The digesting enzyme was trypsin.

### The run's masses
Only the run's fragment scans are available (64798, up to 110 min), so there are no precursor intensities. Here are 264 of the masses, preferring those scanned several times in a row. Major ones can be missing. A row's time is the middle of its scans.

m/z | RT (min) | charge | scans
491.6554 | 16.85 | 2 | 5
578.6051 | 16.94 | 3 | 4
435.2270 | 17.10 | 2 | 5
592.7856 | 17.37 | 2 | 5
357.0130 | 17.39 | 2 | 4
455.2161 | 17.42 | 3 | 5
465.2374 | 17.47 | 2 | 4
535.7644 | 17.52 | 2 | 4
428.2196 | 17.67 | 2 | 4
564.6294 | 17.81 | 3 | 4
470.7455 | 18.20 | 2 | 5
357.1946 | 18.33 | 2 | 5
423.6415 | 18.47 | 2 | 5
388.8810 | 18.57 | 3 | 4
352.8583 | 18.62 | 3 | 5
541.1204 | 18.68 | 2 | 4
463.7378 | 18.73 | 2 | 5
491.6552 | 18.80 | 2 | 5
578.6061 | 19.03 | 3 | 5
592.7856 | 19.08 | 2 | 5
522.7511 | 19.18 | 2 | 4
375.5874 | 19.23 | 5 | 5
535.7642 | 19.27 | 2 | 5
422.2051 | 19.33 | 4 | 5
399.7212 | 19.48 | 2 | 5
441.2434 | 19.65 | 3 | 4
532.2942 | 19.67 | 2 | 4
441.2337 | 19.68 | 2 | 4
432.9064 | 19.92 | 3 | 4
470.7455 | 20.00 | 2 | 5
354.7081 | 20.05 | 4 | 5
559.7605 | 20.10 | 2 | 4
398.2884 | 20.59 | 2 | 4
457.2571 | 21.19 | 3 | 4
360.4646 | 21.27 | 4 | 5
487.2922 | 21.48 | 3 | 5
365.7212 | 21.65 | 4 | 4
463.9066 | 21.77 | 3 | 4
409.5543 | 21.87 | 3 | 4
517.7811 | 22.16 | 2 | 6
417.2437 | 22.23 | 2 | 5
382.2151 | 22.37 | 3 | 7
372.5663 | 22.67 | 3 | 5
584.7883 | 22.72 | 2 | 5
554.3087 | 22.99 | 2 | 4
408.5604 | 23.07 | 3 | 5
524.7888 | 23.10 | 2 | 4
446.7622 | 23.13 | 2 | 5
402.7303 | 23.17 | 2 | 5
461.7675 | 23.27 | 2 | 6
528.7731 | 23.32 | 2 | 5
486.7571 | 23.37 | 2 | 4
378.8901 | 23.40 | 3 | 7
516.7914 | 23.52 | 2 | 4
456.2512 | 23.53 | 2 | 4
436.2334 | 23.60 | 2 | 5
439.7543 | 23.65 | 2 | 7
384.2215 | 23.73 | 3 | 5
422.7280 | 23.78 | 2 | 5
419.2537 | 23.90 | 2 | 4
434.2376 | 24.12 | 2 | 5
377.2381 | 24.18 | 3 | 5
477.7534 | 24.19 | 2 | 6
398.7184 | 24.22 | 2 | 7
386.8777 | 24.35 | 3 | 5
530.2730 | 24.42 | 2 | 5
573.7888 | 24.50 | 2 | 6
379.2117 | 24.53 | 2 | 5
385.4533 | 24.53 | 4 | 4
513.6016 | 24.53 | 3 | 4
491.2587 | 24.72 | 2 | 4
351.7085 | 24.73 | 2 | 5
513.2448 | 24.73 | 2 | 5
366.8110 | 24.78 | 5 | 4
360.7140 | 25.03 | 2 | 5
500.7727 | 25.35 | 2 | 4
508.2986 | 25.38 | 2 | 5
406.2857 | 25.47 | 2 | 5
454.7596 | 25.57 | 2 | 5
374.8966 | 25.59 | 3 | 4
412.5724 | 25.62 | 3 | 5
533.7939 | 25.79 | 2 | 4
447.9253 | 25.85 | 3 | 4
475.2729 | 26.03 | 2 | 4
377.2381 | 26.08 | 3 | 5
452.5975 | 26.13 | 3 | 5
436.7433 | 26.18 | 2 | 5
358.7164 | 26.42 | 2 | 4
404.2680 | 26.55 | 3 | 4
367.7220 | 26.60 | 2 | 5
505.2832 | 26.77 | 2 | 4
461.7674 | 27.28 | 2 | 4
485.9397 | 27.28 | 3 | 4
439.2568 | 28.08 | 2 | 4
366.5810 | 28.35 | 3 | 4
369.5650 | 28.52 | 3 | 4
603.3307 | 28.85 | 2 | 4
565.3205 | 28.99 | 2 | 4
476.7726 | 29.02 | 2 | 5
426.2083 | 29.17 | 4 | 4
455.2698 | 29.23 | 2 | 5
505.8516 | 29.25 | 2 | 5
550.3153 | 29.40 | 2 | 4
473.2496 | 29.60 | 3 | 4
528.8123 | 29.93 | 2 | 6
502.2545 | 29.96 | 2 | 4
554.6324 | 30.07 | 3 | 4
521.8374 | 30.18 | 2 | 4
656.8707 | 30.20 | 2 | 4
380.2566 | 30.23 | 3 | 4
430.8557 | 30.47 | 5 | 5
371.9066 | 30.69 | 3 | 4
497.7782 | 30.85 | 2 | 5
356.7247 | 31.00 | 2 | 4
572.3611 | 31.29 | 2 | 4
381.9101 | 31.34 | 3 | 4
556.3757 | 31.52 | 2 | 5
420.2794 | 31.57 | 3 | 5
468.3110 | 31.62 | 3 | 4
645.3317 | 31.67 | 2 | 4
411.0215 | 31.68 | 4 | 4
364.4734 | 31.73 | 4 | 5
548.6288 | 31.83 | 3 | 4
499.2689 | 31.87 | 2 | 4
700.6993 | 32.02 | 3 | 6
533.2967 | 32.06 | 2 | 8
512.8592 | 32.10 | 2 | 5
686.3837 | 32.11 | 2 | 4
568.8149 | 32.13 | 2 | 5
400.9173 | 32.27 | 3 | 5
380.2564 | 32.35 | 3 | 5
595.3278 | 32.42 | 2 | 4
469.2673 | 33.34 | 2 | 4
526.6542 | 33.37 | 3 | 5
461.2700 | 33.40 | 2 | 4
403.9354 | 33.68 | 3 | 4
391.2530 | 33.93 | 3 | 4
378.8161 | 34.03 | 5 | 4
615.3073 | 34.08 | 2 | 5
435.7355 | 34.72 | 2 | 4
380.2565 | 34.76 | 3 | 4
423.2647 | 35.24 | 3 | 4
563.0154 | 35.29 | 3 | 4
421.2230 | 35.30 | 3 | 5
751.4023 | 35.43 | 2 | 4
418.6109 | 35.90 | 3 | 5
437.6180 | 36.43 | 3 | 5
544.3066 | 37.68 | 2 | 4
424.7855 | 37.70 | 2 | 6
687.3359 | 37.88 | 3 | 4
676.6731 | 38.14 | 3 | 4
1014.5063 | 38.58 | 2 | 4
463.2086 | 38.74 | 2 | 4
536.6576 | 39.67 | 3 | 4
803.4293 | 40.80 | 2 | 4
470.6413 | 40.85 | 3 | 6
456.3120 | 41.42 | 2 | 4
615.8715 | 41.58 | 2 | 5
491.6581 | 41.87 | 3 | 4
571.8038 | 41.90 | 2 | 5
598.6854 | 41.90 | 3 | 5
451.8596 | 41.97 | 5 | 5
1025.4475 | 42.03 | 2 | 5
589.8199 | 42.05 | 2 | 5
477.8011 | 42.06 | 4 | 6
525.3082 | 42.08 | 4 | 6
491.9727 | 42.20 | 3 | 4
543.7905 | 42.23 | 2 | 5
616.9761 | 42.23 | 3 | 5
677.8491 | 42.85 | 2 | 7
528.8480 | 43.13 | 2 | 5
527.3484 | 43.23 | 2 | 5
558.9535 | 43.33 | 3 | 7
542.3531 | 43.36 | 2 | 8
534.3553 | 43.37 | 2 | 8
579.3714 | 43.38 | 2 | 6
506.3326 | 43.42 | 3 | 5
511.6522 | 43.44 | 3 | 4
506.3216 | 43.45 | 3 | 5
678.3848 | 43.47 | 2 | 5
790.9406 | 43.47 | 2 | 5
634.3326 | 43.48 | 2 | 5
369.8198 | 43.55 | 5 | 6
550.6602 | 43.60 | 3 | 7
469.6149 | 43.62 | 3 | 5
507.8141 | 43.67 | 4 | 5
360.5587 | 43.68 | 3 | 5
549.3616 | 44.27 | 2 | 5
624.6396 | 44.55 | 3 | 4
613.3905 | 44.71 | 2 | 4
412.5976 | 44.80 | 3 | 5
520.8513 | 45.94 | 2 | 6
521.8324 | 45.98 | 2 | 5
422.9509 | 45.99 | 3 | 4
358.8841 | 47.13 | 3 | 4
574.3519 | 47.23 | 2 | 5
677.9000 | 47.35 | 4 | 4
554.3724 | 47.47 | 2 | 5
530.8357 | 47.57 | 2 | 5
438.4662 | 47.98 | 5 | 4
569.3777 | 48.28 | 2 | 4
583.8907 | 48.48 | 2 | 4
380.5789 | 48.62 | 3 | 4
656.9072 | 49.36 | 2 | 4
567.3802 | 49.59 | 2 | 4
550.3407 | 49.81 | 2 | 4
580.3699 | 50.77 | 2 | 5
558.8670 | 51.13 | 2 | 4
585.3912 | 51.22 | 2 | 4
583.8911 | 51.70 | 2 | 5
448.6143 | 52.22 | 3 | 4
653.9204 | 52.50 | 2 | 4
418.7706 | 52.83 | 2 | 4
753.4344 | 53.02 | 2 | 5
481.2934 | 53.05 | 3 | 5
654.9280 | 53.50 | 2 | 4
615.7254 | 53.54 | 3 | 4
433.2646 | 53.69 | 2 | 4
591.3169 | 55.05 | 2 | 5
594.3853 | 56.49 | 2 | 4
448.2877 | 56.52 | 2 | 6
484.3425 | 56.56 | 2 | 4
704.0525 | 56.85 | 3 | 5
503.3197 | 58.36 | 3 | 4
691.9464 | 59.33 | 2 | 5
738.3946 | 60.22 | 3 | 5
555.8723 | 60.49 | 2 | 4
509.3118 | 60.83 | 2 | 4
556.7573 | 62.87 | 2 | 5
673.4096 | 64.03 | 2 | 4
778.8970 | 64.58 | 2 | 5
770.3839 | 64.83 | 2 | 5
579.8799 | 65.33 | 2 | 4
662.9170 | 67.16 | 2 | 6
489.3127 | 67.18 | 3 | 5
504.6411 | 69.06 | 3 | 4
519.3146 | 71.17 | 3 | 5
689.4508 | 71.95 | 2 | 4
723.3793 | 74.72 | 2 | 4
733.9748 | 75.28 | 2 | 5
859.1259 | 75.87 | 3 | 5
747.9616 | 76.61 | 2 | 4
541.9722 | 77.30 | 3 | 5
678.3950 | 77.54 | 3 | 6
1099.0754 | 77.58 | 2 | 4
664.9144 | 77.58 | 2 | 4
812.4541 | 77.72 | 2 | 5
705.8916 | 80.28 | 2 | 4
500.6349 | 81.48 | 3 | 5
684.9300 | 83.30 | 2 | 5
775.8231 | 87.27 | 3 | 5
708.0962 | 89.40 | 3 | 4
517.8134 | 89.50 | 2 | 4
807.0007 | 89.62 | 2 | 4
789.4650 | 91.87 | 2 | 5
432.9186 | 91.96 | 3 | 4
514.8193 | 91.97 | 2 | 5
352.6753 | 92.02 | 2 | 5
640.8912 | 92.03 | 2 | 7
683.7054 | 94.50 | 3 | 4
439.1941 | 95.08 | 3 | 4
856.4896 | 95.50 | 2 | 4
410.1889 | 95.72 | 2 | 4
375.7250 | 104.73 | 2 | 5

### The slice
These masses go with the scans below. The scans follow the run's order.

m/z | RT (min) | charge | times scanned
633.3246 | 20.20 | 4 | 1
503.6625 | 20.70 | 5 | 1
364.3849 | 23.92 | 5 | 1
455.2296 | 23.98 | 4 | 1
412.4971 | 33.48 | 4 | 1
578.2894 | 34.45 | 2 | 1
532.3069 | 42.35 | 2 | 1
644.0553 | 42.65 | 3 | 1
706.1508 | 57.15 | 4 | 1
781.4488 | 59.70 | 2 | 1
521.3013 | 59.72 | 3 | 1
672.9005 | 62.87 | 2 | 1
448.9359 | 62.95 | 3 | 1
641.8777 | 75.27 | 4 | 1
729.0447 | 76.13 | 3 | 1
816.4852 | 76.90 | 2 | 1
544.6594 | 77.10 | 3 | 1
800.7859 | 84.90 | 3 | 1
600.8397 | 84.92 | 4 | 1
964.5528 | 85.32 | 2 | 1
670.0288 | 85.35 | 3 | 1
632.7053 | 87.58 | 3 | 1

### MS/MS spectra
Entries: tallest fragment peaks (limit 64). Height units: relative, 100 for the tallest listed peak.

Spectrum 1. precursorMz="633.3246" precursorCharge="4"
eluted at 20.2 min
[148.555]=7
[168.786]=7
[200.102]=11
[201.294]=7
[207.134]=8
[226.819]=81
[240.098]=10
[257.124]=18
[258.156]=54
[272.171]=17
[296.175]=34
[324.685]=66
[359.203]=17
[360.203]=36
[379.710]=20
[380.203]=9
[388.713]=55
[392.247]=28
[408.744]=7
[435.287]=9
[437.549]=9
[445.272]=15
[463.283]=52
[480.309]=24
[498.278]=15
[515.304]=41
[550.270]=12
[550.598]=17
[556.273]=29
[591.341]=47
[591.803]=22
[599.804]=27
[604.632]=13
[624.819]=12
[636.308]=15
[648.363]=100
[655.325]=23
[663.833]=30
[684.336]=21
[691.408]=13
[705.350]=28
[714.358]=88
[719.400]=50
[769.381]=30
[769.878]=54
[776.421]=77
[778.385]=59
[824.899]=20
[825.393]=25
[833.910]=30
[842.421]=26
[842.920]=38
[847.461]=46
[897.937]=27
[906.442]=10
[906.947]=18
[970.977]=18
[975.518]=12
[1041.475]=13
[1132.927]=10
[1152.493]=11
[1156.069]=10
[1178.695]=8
Peptide matches:
1. (+304.21)-SAQGAGAQQTQGGGQRP(+15.99)DSRPR (prob. 0.65)
Peak assignments: {"200.102": "AQ internal", "257.124": "QQ internal", "258.156": "y4(2+)", "272.171": "y2", "392.247": "b1", "435.287": "a2", "445.272": "b2-18", "463.283": "b2", "498.278": "y4-17", "515.304": "y4", "591.341": "b3", "599.804": "y11(2+)", "604.632": "y17(3+)", "648.363": "b4", "655.325": "y12-17(2+)", "663.833": "y12(2+)", "691.408": "a5", "705.350": "y13-18(2+)", "714.358": "y13(2+)", "719.400": "b5", "769.381": "y14-18(2+)", "769.878": "y14-17(2+)", "776.421": "b6", "778.385": "y14(2+)", "833.910": "y15-17(2+)", "842.421": "y15(2+)", "842.920": "y15(2+) isotope", "847.461": "b7", "897.937": "y17-17(2+)", "906.442": "y17(2+)", "906.947": "y17(2+) isotope", "975.518": "b8"}

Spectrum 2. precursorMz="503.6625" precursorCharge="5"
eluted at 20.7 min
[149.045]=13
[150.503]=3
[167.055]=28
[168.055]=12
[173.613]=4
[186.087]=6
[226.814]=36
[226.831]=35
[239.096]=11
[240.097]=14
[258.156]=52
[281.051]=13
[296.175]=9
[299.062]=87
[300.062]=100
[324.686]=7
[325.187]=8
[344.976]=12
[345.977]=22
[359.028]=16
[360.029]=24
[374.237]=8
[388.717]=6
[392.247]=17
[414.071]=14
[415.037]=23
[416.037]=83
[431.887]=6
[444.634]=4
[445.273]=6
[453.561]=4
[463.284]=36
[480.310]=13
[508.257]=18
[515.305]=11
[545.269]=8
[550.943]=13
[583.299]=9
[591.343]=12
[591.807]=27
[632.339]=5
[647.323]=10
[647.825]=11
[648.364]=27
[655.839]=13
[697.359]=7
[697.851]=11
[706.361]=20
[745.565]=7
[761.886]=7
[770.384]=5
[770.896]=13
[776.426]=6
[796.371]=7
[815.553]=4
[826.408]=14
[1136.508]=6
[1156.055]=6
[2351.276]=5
Peptide matches:
1. (+304.21)-SAQGAGAQQTQGGGQRPDSRPR (prob. 0.90)
Peak assignments: {"186.087": "GAG internal", "258.156": "y4(2+)", "392.247": "b1", "445.273": "b2-18", "463.284": "b2", "515.305": "y4", "583.299": "y11-17(2+)", "591.343": "b3", "591.807": "y11(2+)", "647.323": "y12-17(2+)", "647.825": "y12-17(2+) isotope", "648.364": "b4", "655.839": "y12(2+)", "697.359": "y13-18(2+)", "697.851": "y13-17(2+)", "706.361": "y13(2+)", "770.384": "y14(2+)", "776.426": "b6"}

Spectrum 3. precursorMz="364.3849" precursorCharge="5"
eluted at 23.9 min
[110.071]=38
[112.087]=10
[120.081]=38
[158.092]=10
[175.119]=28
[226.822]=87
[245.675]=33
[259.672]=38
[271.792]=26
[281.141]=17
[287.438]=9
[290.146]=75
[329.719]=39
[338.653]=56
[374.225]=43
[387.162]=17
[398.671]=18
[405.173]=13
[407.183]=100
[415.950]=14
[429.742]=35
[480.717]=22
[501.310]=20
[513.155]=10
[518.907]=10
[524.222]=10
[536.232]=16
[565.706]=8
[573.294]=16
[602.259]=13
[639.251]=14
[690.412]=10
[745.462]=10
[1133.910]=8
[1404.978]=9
Peptide matches:
1. (+304.21)-RGPDQFHDRDDR (prob. 0.98)
Peak assignments: {"110.071": "imm(H)", "112.087": "imm(R-17)", "120.081": "imm(F)", "158.092": "y1-17", "175.119": "y1", "259.672": "b2(2+)", "271.792": "y6(3+)", "281.141": "y4(2+)", "290.146": "y2", "338.653": "y5(2+)", "387.162": "y3-18", "398.671": "y6-17(2+)", "405.173": "y3", "407.183": "y6(2+)", "429.742": "b5(2+)", "480.717": "y7(2+)", "501.310": "b2-17", "524.222": "HDRD internal", "536.232": "y8-17(2+)", "602.259": "y9(2+)"}

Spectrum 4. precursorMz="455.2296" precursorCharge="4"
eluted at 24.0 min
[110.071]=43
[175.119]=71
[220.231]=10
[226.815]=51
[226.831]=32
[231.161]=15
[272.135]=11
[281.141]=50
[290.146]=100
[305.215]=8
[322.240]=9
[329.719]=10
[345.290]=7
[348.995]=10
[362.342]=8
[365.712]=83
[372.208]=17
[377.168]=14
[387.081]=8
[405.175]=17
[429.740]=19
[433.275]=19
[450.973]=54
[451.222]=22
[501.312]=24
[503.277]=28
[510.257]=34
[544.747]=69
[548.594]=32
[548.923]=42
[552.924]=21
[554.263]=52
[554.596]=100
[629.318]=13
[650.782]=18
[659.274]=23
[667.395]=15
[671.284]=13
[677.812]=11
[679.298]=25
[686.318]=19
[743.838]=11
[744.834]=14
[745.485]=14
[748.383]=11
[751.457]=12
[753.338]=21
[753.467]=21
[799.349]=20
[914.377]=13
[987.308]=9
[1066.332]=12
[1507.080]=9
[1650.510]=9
The same neutral mass as scan 3, at another charge and at about the same time. Recurring here: scan 3's b5(2+), y1, y2, y3 and y4(2+).
Peptide matches:
1. (+304.21)-RGPDQFHDRDDR (prob. 0.99)
Peak assignments: {"110.071": "imm(H)", "175.119": "y1", "231.161": "b1(2+)", "272.135": "y2-18", "281.141": "y4(2+)", "290.146": "y2", "305.215": "cleaved tag", "365.712": "b4(2+)", "405.175": "y3", "429.740": "b5(2+)", "450.973": "p-17(4+)", "451.222": "p-17(4+) isotope", "501.312": "b2-17", "503.277": "b6(2+)", "510.257": "b10(3+)", "544.747": "y8(2+)", "548.594": "b11(3+)", "629.318": "b8(2+)", "650.782": "y10(2+)", "659.274": "y5-17", "679.298": "y11(2+)"}

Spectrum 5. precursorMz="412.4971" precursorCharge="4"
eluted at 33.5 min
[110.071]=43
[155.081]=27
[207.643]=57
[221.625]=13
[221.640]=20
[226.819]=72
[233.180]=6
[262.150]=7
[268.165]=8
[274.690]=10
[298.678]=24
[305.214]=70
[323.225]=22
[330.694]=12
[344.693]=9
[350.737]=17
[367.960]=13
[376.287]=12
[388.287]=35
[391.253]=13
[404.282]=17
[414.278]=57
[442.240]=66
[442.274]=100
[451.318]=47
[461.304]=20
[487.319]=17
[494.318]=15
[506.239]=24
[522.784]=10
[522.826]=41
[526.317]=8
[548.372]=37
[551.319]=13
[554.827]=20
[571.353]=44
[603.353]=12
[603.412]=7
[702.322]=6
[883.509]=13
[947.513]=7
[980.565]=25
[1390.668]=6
Peptide matches:
1. (+304.21)-HPGLK(+304.21)PM(+15.99)SR (prob. 0.98)
Peak assignments: {"110.071": "imm(H)", "221.640": "b1(2+)", "262.150": "y2", "268.165": "PGL internal", "298.678": "b3(2+)", "305.214": "cleaved tag", "414.278": "a1", "442.240": "y4-64", "442.274": "b1", "494.318": "y6-64(2+)", "506.239": "y4", "522.826": "y7-64(2+)", "526.317": "y6(2+)", "554.827": "y7(2+)", "571.353": "y8-64(2+)", "603.353": "y8(2+)", "603.412": "GLK(+304.21) internal"}

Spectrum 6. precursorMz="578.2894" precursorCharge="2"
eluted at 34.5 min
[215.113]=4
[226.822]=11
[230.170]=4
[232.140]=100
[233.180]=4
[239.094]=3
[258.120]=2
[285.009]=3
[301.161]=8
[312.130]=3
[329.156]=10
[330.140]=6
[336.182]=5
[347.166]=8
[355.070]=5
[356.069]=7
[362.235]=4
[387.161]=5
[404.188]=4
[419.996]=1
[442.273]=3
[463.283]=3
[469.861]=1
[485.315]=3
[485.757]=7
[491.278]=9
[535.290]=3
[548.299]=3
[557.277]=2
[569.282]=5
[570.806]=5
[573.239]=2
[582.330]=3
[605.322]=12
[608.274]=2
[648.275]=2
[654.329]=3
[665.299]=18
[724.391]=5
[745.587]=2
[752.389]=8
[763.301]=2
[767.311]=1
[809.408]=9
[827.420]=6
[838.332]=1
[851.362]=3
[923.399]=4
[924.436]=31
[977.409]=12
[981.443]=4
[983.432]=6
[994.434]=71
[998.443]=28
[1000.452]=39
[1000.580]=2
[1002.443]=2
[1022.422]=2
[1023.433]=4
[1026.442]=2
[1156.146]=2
Peptide matches:
1. (+304.21)-GEGGFGN(+0.98)GR (prob. 0.99)
Peak assignments: {"215.113": "y2-17", "232.140": "y2", "329.156": "y3-18", "330.140": "y3-17", "347.166": "y3", "362.235": "b1", "387.161": "y4-17", "404.188": "y4", "463.283": "a2", "491.278": "b2", "548.299": "b3", "569.282": "p-18(2+)", "605.322": "b4", "608.274": "y6", "648.275": "y7-17", "665.299": "y7", "724.391": "a5", "752.389": "b5", "809.408": "b6", "924.436": "b7"}

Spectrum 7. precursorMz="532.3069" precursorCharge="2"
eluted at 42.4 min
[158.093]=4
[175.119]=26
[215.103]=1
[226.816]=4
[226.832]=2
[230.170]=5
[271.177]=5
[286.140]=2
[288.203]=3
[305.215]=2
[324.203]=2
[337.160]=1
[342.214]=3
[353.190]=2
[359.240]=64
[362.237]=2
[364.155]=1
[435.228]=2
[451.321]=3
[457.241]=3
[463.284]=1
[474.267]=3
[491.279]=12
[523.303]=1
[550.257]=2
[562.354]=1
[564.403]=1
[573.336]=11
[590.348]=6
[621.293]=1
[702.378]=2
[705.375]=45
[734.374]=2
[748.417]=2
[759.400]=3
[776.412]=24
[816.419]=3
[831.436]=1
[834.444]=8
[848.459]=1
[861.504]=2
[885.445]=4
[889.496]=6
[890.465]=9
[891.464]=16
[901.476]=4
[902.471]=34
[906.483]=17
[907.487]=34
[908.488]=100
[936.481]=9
Peptide matches:
1. (+304.21)-GEVDALR (prob. 0.99)
Peak assignments: {"158.093": "y1-17", "175.119": "y1", "215.103": "VD internal", "271.177": "y2-17", "286.140": "VDA internal", "288.203": "y2", "305.215": "cleaved tag", "342.214": "y3-17", "359.240": "y3", "362.237": "b1", "457.241": "y4-17", "463.284": "a2", "474.267": "y4", "491.279": "b2", "523.303": "p-18(2+)", "562.354": "a3", "573.336": "y5", "590.348": "b3", "702.378": "y6", "705.375": "b4", "748.417": "a5", "776.412": "b5", "861.504": "a6", "889.496": "b6"}

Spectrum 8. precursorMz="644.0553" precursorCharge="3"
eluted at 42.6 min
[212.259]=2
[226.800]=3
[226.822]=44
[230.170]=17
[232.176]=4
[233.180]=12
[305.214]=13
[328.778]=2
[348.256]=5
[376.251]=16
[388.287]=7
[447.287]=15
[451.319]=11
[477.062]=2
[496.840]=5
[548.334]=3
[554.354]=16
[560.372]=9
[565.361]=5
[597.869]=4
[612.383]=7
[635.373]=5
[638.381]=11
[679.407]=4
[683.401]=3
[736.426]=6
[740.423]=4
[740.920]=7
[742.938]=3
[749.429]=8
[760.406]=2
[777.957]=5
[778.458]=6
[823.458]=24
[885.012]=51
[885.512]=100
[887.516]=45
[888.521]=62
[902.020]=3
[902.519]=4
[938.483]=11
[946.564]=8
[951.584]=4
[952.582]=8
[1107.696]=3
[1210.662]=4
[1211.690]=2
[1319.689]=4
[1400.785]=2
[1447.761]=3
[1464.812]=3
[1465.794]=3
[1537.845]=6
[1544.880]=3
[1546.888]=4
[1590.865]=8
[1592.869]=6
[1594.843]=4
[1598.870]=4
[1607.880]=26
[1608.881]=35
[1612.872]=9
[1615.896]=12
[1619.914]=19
Peptide matches:
1. (+304.21)-AALK(+304.21)DSGNNK(+304.21) (prob. 0.99)
Peak assignments: {"305.214": "cleaved tag", "348.256": "a1", "376.251": "b1", "447.287": "b2", "451.319": "y1", "496.840": "b4(2+)", "548.334": "y2-17", "554.354": "b5(2+)", "560.372": "b3", "565.361": "y2", "597.869": "b6(2+)", "638.381": "p-17(3+)", "679.407": "y3", "683.401": "b8(2+)", "736.426": "y4", "740.423": "b9(2+)", "777.957": "y9(2+)", "778.458": "y9(2+) isotope", "823.458": "y5", "938.483": "y6", "1107.696": "b5"}

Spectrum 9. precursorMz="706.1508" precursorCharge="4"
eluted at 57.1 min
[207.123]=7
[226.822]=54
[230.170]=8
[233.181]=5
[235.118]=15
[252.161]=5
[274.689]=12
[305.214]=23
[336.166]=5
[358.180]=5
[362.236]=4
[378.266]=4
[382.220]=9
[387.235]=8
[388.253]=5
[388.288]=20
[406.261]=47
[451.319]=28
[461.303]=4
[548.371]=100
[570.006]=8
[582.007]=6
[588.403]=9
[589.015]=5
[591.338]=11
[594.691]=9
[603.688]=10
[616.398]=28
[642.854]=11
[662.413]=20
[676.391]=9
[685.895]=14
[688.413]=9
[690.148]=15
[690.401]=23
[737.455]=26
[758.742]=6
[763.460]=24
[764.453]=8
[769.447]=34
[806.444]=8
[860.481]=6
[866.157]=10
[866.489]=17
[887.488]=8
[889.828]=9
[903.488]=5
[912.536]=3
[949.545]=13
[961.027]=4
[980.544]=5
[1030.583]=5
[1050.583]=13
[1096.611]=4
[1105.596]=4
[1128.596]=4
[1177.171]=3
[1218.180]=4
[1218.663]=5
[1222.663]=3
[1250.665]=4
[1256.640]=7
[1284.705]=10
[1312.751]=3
Peptide matches:
1. (+304.21)-TPIM(+15.99)VNEK(+304.21)PHTWTNPK(+304.21) (prob. 0.99)
Peak assignments: {"207.123": "PH-28 internal", "235.118": "PH internal", "274.689": "y2(2+)", "305.214": "cleaved tag", "336.166": "PHT internal", "358.180": "PIM(+15.99) internal", "378.266": "a1", "406.261": "b1", "451.319": "y1", "548.371": "y2", "588.403": "a3", "591.338": "b10(3+)", "616.398": "b3", "642.854": "y8(2+)", "662.413": "y3", "676.391": "NEK(+304.21) internal", "690.148": "p-64(4+)", "690.401": "p-64(4+) isotope", "758.742": "b14(3+)", "763.460": "y4", "769.447": "b8(2+)", "949.545": "y5", "980.544": "y11(2+)", "1050.583": "y6", "1105.596": "b7", "1128.596": "b14-18(2+)", "1284.705": "y8"}

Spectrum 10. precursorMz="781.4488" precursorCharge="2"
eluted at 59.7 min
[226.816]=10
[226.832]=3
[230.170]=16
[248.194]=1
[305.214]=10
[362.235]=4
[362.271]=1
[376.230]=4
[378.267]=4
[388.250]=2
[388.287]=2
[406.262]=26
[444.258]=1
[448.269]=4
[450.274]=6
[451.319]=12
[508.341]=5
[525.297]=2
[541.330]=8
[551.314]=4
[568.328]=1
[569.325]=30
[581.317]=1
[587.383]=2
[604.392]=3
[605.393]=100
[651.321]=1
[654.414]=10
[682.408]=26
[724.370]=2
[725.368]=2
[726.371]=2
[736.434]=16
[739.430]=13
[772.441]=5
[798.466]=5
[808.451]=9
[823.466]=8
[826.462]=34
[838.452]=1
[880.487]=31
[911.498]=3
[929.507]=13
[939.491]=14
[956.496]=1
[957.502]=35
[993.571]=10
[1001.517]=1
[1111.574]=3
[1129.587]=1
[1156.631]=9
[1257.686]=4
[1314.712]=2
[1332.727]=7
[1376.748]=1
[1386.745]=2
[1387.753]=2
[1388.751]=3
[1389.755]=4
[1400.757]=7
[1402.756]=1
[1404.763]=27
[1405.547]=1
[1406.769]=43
Peptide matches:
1. (+304.21)-TYIGSMPGK(+304.21) (prob. 0.99)
Peak assignments: {"305.214": "cleaved tag", "378.267": "a1", "406.262": "b1", "451.319": "y1", "508.341": "y2", "541.330": "a2", "551.314": "b2-18", "569.325": "b2", "587.383": "y3-18", "605.393": "y3", "654.414": "a3", "682.408": "b3", "736.434": "y4", "739.430": "b4", "772.441": "p-18(2+)", "798.466": "a5", "808.451": "b5-18", "823.466": "y5", "826.462": "b5", "880.487": "y6", "929.507": "a6", "939.491": "b6-18", "957.502": "b6", "993.571": "y7", "1111.574": "b8", "1156.631": "y8"}

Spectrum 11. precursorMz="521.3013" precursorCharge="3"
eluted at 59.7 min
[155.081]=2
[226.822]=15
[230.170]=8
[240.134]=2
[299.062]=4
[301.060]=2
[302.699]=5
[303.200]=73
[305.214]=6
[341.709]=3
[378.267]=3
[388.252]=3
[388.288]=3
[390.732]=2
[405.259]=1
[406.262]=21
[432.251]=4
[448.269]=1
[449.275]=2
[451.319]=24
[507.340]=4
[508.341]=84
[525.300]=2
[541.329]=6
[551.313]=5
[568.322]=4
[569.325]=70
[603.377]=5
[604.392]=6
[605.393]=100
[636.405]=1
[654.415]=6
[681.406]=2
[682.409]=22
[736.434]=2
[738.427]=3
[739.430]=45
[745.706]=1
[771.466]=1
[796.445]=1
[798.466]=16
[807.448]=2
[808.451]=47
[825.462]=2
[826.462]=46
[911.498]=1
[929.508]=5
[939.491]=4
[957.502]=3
Same neutral mass as scan 10, in a different charge state and at about the same time. Shared peaks include that scan's b3, b4, b5, b6, y1, y2, y3 and y4.
Peptide matches:
1. (+304.21)-TYIGSMPGK(+304.21) (prob. 0.99)
Peak assignments: {"155.081": "PG internal", "303.200": "y3(2+)", "305.214": "cleaved tag", "378.267": "a1", "406.262": "b1", "451.319": "y1", "508.341": "y2", "541.329": "a2", "551.313": "b2-18", "569.325": "b2", "605.393": "y3", "654.415": "a3", "682.409": "b3", "736.434": "y4", "739.430": "b4", "798.466": "a5", "808.451": "b5-18", "826.462": "b5", "929.508": "a6", "939.491": "b6-18", "957.502": "b6"}

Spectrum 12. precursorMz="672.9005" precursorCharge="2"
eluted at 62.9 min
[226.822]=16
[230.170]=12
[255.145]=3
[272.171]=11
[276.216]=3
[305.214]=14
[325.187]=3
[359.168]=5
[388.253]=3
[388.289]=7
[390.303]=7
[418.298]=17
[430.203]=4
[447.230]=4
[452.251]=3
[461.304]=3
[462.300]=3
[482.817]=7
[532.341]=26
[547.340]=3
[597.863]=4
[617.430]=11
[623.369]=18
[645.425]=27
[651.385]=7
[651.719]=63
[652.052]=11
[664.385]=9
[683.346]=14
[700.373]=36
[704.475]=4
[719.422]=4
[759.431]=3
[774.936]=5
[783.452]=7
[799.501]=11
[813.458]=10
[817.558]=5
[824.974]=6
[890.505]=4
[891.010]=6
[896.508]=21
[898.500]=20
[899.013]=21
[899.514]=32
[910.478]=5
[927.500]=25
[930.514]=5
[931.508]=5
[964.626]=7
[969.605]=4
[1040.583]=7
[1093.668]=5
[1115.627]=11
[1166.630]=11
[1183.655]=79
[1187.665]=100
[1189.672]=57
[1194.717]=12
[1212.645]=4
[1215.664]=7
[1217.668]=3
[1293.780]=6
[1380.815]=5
Peptide matches:
1. (+304.21)-LNLPGVANSR (prob. 0.99)
Peak assignments: {"305.214": "cleaved tag", "325.187": "NLP internal", "359.168": "y3-17", "390.303": "a1", "418.298": "b1", "430.203": "y4-17", "447.230": "y4", "532.341": "b2", "617.430": "a3", "645.425": "b3", "664.385": "p-17(2+)", "683.346": "y7-17", "700.373": "y7", "799.501": "b5", "813.458": "y8", "910.478": "y9-17", "927.500": "y9", "969.605": "b7"}
Probably mixed in: (+304.21)-M(+15.99)QGSVTEFLK(+304.21)PR [z=3] - y2 272.171, y3 704.475, y4 817.558, y5 964.626, y6 1093.668, y7 1194.717, y8 1293.780, y9 1380.815

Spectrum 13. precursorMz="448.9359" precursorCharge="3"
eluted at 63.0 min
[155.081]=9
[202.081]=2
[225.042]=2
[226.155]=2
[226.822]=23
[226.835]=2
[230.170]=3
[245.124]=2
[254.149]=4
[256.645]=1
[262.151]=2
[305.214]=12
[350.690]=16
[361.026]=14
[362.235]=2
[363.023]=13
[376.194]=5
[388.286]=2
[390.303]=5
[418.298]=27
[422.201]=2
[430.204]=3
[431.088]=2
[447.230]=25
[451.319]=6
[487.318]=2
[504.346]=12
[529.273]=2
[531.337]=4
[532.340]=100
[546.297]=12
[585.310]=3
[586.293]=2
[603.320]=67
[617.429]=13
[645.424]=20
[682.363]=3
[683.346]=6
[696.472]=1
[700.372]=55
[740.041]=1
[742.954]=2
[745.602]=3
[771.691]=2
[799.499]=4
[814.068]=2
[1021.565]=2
The same neutral mass as scan 12, in a different charge state and at about the same time. The peaks in common include that scan's b1, b2, b3, b5, y4 and y7.
Peptide matches:
1. (+304.21)-LNLPGVANSR (prob. 0.99)
Peak assignments: {"155.081": "PG internal", "202.081": "NS internal", "245.124": "y2-17", "254.149": "PGV internal", "262.151": "y2", "305.214": "cleaved tag", "350.690": "y7(2+)", "376.194": "y3", "390.303": "a1", "418.298": "b1", "430.204": "y4-17", "447.230": "y4", "504.346": "a2", "529.273": "y5-17", "532.340": "b2", "546.297": "y5", "585.310": "y6-18", "586.293": "y6-17", "603.320": "y6", "617.429": "a3", "645.424": "b3", "682.363": "y7-18", "683.346": "y7-17", "700.372": "y7", "799.499": "b5"}

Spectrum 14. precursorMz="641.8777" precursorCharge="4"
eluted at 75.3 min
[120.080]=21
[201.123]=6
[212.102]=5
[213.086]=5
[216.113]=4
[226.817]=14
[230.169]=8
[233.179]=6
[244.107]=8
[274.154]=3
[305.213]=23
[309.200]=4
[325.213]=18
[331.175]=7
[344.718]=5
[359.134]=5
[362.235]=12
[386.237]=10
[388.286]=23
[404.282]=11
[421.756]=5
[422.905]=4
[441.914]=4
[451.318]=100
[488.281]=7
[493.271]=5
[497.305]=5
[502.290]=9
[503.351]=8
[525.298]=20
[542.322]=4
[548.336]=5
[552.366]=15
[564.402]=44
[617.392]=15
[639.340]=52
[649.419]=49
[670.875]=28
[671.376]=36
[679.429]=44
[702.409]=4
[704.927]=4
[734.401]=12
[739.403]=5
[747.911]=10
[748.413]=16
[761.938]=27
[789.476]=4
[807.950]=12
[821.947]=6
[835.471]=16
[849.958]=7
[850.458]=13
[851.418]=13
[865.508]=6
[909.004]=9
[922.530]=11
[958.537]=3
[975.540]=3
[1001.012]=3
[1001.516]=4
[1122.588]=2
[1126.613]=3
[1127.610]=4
Peptide matches:
1. (+304.21)-VVNATADK(+304.21)DFFVPTK(+304.21) (prob. 0.99)
Peak assignments: {"120.080": "imm(F)", "305.213": "cleaved tag", "325.213": "y3(2+)", "404.282": "b1", "451.318": "y1", "503.351": "b2", "552.366": "y2", "617.392": "b3", "649.419": "y3", "734.401": "ADK(+304.21)D internal", "761.938": "b9(2+)", "789.476": "b5", "835.471": "b10(2+)", "909.004": "b11(2+)", "958.537": "b12(2+)", "975.540": "b7"}

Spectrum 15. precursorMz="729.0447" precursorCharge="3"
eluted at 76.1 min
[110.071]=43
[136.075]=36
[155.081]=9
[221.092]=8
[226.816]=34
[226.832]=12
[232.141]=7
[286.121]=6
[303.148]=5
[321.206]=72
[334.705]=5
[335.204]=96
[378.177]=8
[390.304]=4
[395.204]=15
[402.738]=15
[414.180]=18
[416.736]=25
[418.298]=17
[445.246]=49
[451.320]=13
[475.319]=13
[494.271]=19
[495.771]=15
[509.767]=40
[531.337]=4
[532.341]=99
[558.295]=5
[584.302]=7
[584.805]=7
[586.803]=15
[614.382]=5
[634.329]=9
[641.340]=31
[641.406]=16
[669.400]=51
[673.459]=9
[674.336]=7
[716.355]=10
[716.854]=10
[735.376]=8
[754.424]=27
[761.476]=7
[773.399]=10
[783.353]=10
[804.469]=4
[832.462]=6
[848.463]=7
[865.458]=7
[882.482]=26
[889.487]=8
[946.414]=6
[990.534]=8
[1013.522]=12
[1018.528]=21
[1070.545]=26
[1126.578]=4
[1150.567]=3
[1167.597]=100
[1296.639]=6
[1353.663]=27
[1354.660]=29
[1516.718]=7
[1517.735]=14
Peptide matches:
1. (+304.21)-LGGHYGEPGMQLFVYGR (prob. 0.99)
Peak assignments: {"110.071": "imm(H)", "136.075": "imm(Y)", "155.081": "PG internal", "221.092": "YG internal", "232.141": "y2", "286.121": "PGM internal", "335.204": "b4(2+)", "378.177": "y3-17", "390.304": "a1", "395.204": "y3", "414.180": "PGMQ internal", "416.736": "b5(2+)", "418.298": "b1", "445.246": "b6(2+)", "475.319": "b2", "494.271": "y4", "509.767": "b7(2+)", "532.341": "b3", "558.295": "b8(2+)", "584.302": "y10(2+)", "584.805": "y10(2+) isotope", "586.803": "b9(2+)", "641.340": "y5", "641.406": "a4", "669.400": "b4", "674.336": "PGMQLF internal", "716.355": "b11(2+)", "716.854": "b11(2+) isotope", "754.424": "y6", "804.469": "a5", "832.462": "b5", "865.458": "y7-17", "882.482": "y7", "889.487": "b6", "990.534": "a7", "1013.522": "y8", "1018.528": "b7", "1070.545": "y9", "1150.567": "y10-17", "1167.597": "y10", "1296.639": "y11", "1353.663": "y12", "1354.660": "y12 isotope", "1516.718": "y13"}

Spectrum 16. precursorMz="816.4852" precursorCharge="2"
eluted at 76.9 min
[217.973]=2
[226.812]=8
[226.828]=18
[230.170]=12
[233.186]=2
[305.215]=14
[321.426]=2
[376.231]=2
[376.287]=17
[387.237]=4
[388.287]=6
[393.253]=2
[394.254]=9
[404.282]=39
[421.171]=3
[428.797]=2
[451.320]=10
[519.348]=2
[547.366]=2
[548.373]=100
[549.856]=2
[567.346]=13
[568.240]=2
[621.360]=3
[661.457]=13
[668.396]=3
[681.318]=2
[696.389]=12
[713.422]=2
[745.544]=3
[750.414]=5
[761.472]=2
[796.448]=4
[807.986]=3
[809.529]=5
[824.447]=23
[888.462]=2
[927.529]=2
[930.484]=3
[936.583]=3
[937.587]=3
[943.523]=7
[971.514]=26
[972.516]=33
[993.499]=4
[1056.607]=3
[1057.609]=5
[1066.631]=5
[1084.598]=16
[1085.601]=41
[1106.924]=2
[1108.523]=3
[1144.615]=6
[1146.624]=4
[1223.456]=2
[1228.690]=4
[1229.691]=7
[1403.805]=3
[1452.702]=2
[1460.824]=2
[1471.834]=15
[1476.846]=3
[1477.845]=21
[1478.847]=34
Peptide matches:
1. (+304.21)-VYEQFLPK(+304.21) (prob. 0.99)
Peak assignments: {"305.215": "cleaved tag", "376.287": "a1", "404.282": "b1", "421.171": "YEQ internal", "451.320": "y1", "548.373": "y2", "567.346": "b2", "568.240": "YEQF internal", "661.457": "y3", "668.396": "a3", "696.389": "b3", "796.448": "a4", "824.447": "b4", "936.583": "y5", "943.523": "a5", "971.514": "b5", "1056.607": "a6", "1084.598": "b6", "1228.690": "y7"}
Probably mixed in: (+304.21)-K(+304.21)FLTATADQDVYEALR [z=3] - y6 750.414, y8 993.499, y9 1108.523, y13 1452.702

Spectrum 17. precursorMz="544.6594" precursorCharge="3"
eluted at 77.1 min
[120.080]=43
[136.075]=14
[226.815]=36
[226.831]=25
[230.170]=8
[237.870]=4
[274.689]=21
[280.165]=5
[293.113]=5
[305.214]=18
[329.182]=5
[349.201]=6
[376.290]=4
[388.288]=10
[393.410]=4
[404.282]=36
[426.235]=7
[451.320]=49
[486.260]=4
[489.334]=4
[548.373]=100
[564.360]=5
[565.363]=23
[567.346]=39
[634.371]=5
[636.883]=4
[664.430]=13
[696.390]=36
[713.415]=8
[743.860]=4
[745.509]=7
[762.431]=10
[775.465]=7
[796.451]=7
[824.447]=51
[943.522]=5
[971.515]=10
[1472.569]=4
Same neutral mass as scan 16, in a different charge state and at about the same time. The peaks in common include that scan's b1, b2, b3, b4, b5, y1 and y2.
Peptide matches:
1. (+304.21)-VYEQFLPK(+304.21) (prob. 0.99)
Peak assignments: {"120.080": "imm(F)", "136.075": "imm(Y)", "274.689": "y2(2+)", "293.113": "YE internal", "305.214": "cleaved tag", "376.290": "a1", "404.282": "b1", "451.320": "y1", "548.373": "y2", "567.346": "b2", "696.390": "b3", "796.451": "a4", "824.447": "b4", "943.522": "a5", "971.515": "b5"}

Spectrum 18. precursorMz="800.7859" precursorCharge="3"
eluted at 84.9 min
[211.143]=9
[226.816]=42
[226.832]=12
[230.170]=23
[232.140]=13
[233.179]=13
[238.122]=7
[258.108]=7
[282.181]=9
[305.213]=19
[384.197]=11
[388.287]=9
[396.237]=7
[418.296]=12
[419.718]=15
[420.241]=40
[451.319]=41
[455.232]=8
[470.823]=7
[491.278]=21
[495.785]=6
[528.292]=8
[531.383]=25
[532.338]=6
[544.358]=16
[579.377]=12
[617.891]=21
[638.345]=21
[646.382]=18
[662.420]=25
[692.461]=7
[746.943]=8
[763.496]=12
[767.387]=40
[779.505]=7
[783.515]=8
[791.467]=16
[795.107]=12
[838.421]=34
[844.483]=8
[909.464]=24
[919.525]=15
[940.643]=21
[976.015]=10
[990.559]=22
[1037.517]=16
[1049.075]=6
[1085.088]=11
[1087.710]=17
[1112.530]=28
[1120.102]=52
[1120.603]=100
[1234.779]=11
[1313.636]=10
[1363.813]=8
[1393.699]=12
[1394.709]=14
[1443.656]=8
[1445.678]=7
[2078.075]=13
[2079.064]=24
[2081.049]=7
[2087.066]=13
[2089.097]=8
Peptide matches:
1. (+304.21)-DAFEAAQEFFGK(+304.21)K(+304.21) (prob. 0.99)
Peak assignments: {"305.213": "cleaved tag", "420.241": "b1", "451.319": "y1", "470.823": "y3(2+)", "491.278": "b2", "544.358": "y4(2+)", "617.891": "y5(2+)", "638.345": "b3", "767.387": "b4", "795.107": "p-17(3+)", "838.421": "b5", "909.464": "b6", "940.643": "y3", "1037.517": "b7", "1087.710": "y4", "1234.779": "y5", "1313.636": "b9", "1363.813": "y6", "1443.656": "b10-17"}

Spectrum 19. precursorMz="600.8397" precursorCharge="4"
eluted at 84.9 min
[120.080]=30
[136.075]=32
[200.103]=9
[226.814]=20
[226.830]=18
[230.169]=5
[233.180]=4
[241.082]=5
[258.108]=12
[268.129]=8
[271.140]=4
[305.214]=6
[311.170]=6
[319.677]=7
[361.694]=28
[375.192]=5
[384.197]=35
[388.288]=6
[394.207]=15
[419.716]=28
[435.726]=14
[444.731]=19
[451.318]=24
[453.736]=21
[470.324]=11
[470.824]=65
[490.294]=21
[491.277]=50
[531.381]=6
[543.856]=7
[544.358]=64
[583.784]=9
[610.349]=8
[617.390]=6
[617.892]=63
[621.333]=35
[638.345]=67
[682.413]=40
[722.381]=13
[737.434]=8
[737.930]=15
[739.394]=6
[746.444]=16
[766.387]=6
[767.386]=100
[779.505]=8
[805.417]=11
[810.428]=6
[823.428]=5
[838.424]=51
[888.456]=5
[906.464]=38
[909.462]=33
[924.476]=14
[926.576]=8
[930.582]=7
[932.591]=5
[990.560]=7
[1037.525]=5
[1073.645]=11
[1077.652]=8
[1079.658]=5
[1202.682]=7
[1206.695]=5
Same neutral mass as scan 18, in a different charge state and at about the same time. Recurring here: that scan's b4, b5, b6, b7, y1, y3(2+), y4(2+) and y5(2+).
Peptide matches:
1. (+304.21)-DAFEAAQEFFGK(+304.21)K(+304.21) (prob. 0.99)
Peak assignments: {"120.080": "imm(F)", "200.103": "AQ internal", "258.108": "QE internal", "271.140": "AAQ internal", "305.214": "cleaved tag", "451.318": "y1", "470.824": "y3(2+)", "491.277": "b2", "544.358": "y4(2+)", "610.349": "a3", "617.892": "y5(2+)", "638.345": "b3", "682.413": "y6(2+)", "737.434": "y7-18(2+)", "737.930": "y7-17(2+)", "739.394": "a4", "746.444": "y7(2+)", "767.386": "b4", "810.428": "a5", "838.424": "b5", "909.462": "b6", "1037.525": "b7"}

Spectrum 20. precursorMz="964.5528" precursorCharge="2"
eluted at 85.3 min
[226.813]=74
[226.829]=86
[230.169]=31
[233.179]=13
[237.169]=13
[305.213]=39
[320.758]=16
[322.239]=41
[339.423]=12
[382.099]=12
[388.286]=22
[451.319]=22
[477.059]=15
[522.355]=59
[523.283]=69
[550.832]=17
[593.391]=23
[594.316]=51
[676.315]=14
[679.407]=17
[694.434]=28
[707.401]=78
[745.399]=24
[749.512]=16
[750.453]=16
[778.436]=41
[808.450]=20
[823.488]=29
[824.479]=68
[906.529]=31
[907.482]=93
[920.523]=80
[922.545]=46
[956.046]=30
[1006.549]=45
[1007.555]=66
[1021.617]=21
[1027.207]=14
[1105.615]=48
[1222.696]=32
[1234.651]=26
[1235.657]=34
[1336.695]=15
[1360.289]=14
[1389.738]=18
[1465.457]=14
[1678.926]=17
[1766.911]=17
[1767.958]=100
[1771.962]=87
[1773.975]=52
Peptide matches:
1. (+304.21)-W(+31.99)ALAEVVETAK(+304.21)A (prob. 0.90)
Peak assignments: {"305.213": "cleaved tag", "522.355": "y2", "523.283": "b1", "593.391": "y3", "594.316": "b2", "679.407": "a3", "694.434": "y4", "707.401": "b3", "778.436": "b4", "823.488": "y5", "907.482": "b5", "922.545": "y6", "956.046": "p-17(2+)", "1006.549": "b6", "1021.617": "y7", "1105.615": "b7", "1234.651": "b8", "1235.657": "b8 isotope"}

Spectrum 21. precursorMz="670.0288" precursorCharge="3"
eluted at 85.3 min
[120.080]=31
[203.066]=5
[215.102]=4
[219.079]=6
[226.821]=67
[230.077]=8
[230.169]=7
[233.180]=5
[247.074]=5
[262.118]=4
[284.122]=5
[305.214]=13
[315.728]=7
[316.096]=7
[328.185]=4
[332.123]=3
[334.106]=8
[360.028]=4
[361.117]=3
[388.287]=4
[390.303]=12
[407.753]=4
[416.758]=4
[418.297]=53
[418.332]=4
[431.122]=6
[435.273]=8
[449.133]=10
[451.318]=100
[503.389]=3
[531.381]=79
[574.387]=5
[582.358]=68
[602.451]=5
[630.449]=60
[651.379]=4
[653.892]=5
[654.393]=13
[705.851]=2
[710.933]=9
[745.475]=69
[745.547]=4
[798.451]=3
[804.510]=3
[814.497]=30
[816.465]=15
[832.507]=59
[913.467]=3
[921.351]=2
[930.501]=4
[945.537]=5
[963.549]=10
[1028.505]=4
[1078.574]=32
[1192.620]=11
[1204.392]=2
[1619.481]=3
Peptide matches:
1. (+304.21)-ILVDSMDNFSMK(+304.21) (prob. 0.99)
Peak assignments: {"120.080": "imm(F)", "203.066": "DS internal", "215.102": "VD internal", "219.079": "SM internal", "230.077": "DN internal", "247.074": "MD internal", "262.118": "NF internal", "305.214": "cleaved tag", "316.096": "DSM-18 internal", "328.185": "LVD internal", "334.106": "DSM internal", "361.117": "MDN internal", "390.303": "a1", "418.297": "b1", "449.133": "DSMD internal", "451.318": "y1", "503.389": "a2", "531.381": "b2", "582.358": "y2", "602.451": "a3", "630.449": "b3", "651.379": "y3-18", "745.475": "b4", "798.451": "y4-18", "804.510": "a5", "814.497": "b5-18", "816.465": "y4", "832.507": "b5", "913.467": "y5-17", "930.501": "y5", "945.537": "b6-18", "963.549": "b6", "1028.505": "y6-17", "1078.574": "b7", "1192.620": "b8"}

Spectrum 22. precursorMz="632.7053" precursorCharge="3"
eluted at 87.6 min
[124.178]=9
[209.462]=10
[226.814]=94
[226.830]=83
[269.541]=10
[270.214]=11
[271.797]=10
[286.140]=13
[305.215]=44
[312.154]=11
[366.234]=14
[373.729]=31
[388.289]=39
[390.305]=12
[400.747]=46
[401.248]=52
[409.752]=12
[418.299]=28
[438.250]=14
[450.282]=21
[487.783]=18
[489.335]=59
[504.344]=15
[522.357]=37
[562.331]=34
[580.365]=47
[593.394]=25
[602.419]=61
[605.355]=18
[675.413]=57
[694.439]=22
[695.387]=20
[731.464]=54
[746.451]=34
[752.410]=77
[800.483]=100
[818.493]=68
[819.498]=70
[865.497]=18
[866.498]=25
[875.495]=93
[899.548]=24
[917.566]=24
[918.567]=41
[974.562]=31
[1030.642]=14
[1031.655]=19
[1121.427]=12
Against scan 20, the neutral mass is about 32.00 Da lighter. Shared peaks include that scan's y2, y3 and y4. Moved by the same mass: that scan's b2 to 562.331, b3 to 675.413, b4 to 746.451, b5 to 875.495, b6 to 974.562.
Peptide matches:
1. (+304.21)-WALAEVVETAK(+304.21)A (prob. 0.99)
Peak assignments: {"305.215": "cleaved tag", "504.344": "y2-18", "522.357": "y2", "562.331": "b2", "593.394": "y3", "675.413": "b3", "694.439": "y4", "746.451": "b4", "875.495": "b5", "974.562": "b6"}
Probably mixed in: (+304.21)-IALESVLLGDK(+304.21)E [z=3] - b2 489.335, y2 580.365, b3 602.419, y3 695.387, b4 731.464, y4 752.410, b5 818.493, y5 865.497, b6 917.566, b7 1030.642

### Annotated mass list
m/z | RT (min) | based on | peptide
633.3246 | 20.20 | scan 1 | (+304.21)-SAQGAGAQQTQGGGQRP(+15.99)DSRPR (uncertain)
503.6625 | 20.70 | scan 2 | (+304.21)-SAQGAGAQQTQGGGQRPDSRPR
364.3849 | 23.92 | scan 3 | (+304.21)-RGPDQFHDRDDR
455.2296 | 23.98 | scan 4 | (+304.21)-RGPDQFHDRDDR
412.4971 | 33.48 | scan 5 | (+304.21)-HPGLK(+304.21)PM(+15.99)SR
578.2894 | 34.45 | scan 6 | (+304.21)-GEGGFGN(+0.98)GR
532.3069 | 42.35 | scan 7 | (+304.21)-GEVDALR
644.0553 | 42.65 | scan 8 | (+304.21)-AALK(+304.21)DSGNNK(+304.21)
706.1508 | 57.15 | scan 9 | (+304.21)-TPIM(+15.99)VNEK(+304.21)PHTWTNPK(+304.21)
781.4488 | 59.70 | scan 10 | (+304.21)-TYIGSMPGK(+304.21)
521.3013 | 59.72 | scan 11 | (+304.21)-TYIGSMPGK(+304.21)
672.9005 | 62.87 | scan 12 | (+304.21)-LNLPGVANSR
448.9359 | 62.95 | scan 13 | (+304.21)-LNLPGVANSR
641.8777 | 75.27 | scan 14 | (+304.21)-VVNATADK(+304.21)DFFVPTK(+304.21)
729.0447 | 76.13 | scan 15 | (+304.21)-LGGHYGEPGMQLFVYGR
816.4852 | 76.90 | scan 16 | (+304.21)-VYEQFLPK(+304.21)
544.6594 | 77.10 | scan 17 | (+304.21)-VYEQFLPK(+304.21)
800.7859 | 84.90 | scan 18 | (+304.21)-DAFEAAQEFFGK(+304.21)K(+304.21)
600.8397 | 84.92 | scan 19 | (+304.21)-DAFEAAQEFFGK(+304.21)K(+304.21)
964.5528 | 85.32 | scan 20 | (+304.21)-W(+31.99)ALAEVVETAK(+304.21)A
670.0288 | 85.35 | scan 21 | (+304.21)-ILVDSMDNFSMK(+304.21)
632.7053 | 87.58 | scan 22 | (+304.21)-WALAEVVETAK(+304.21)A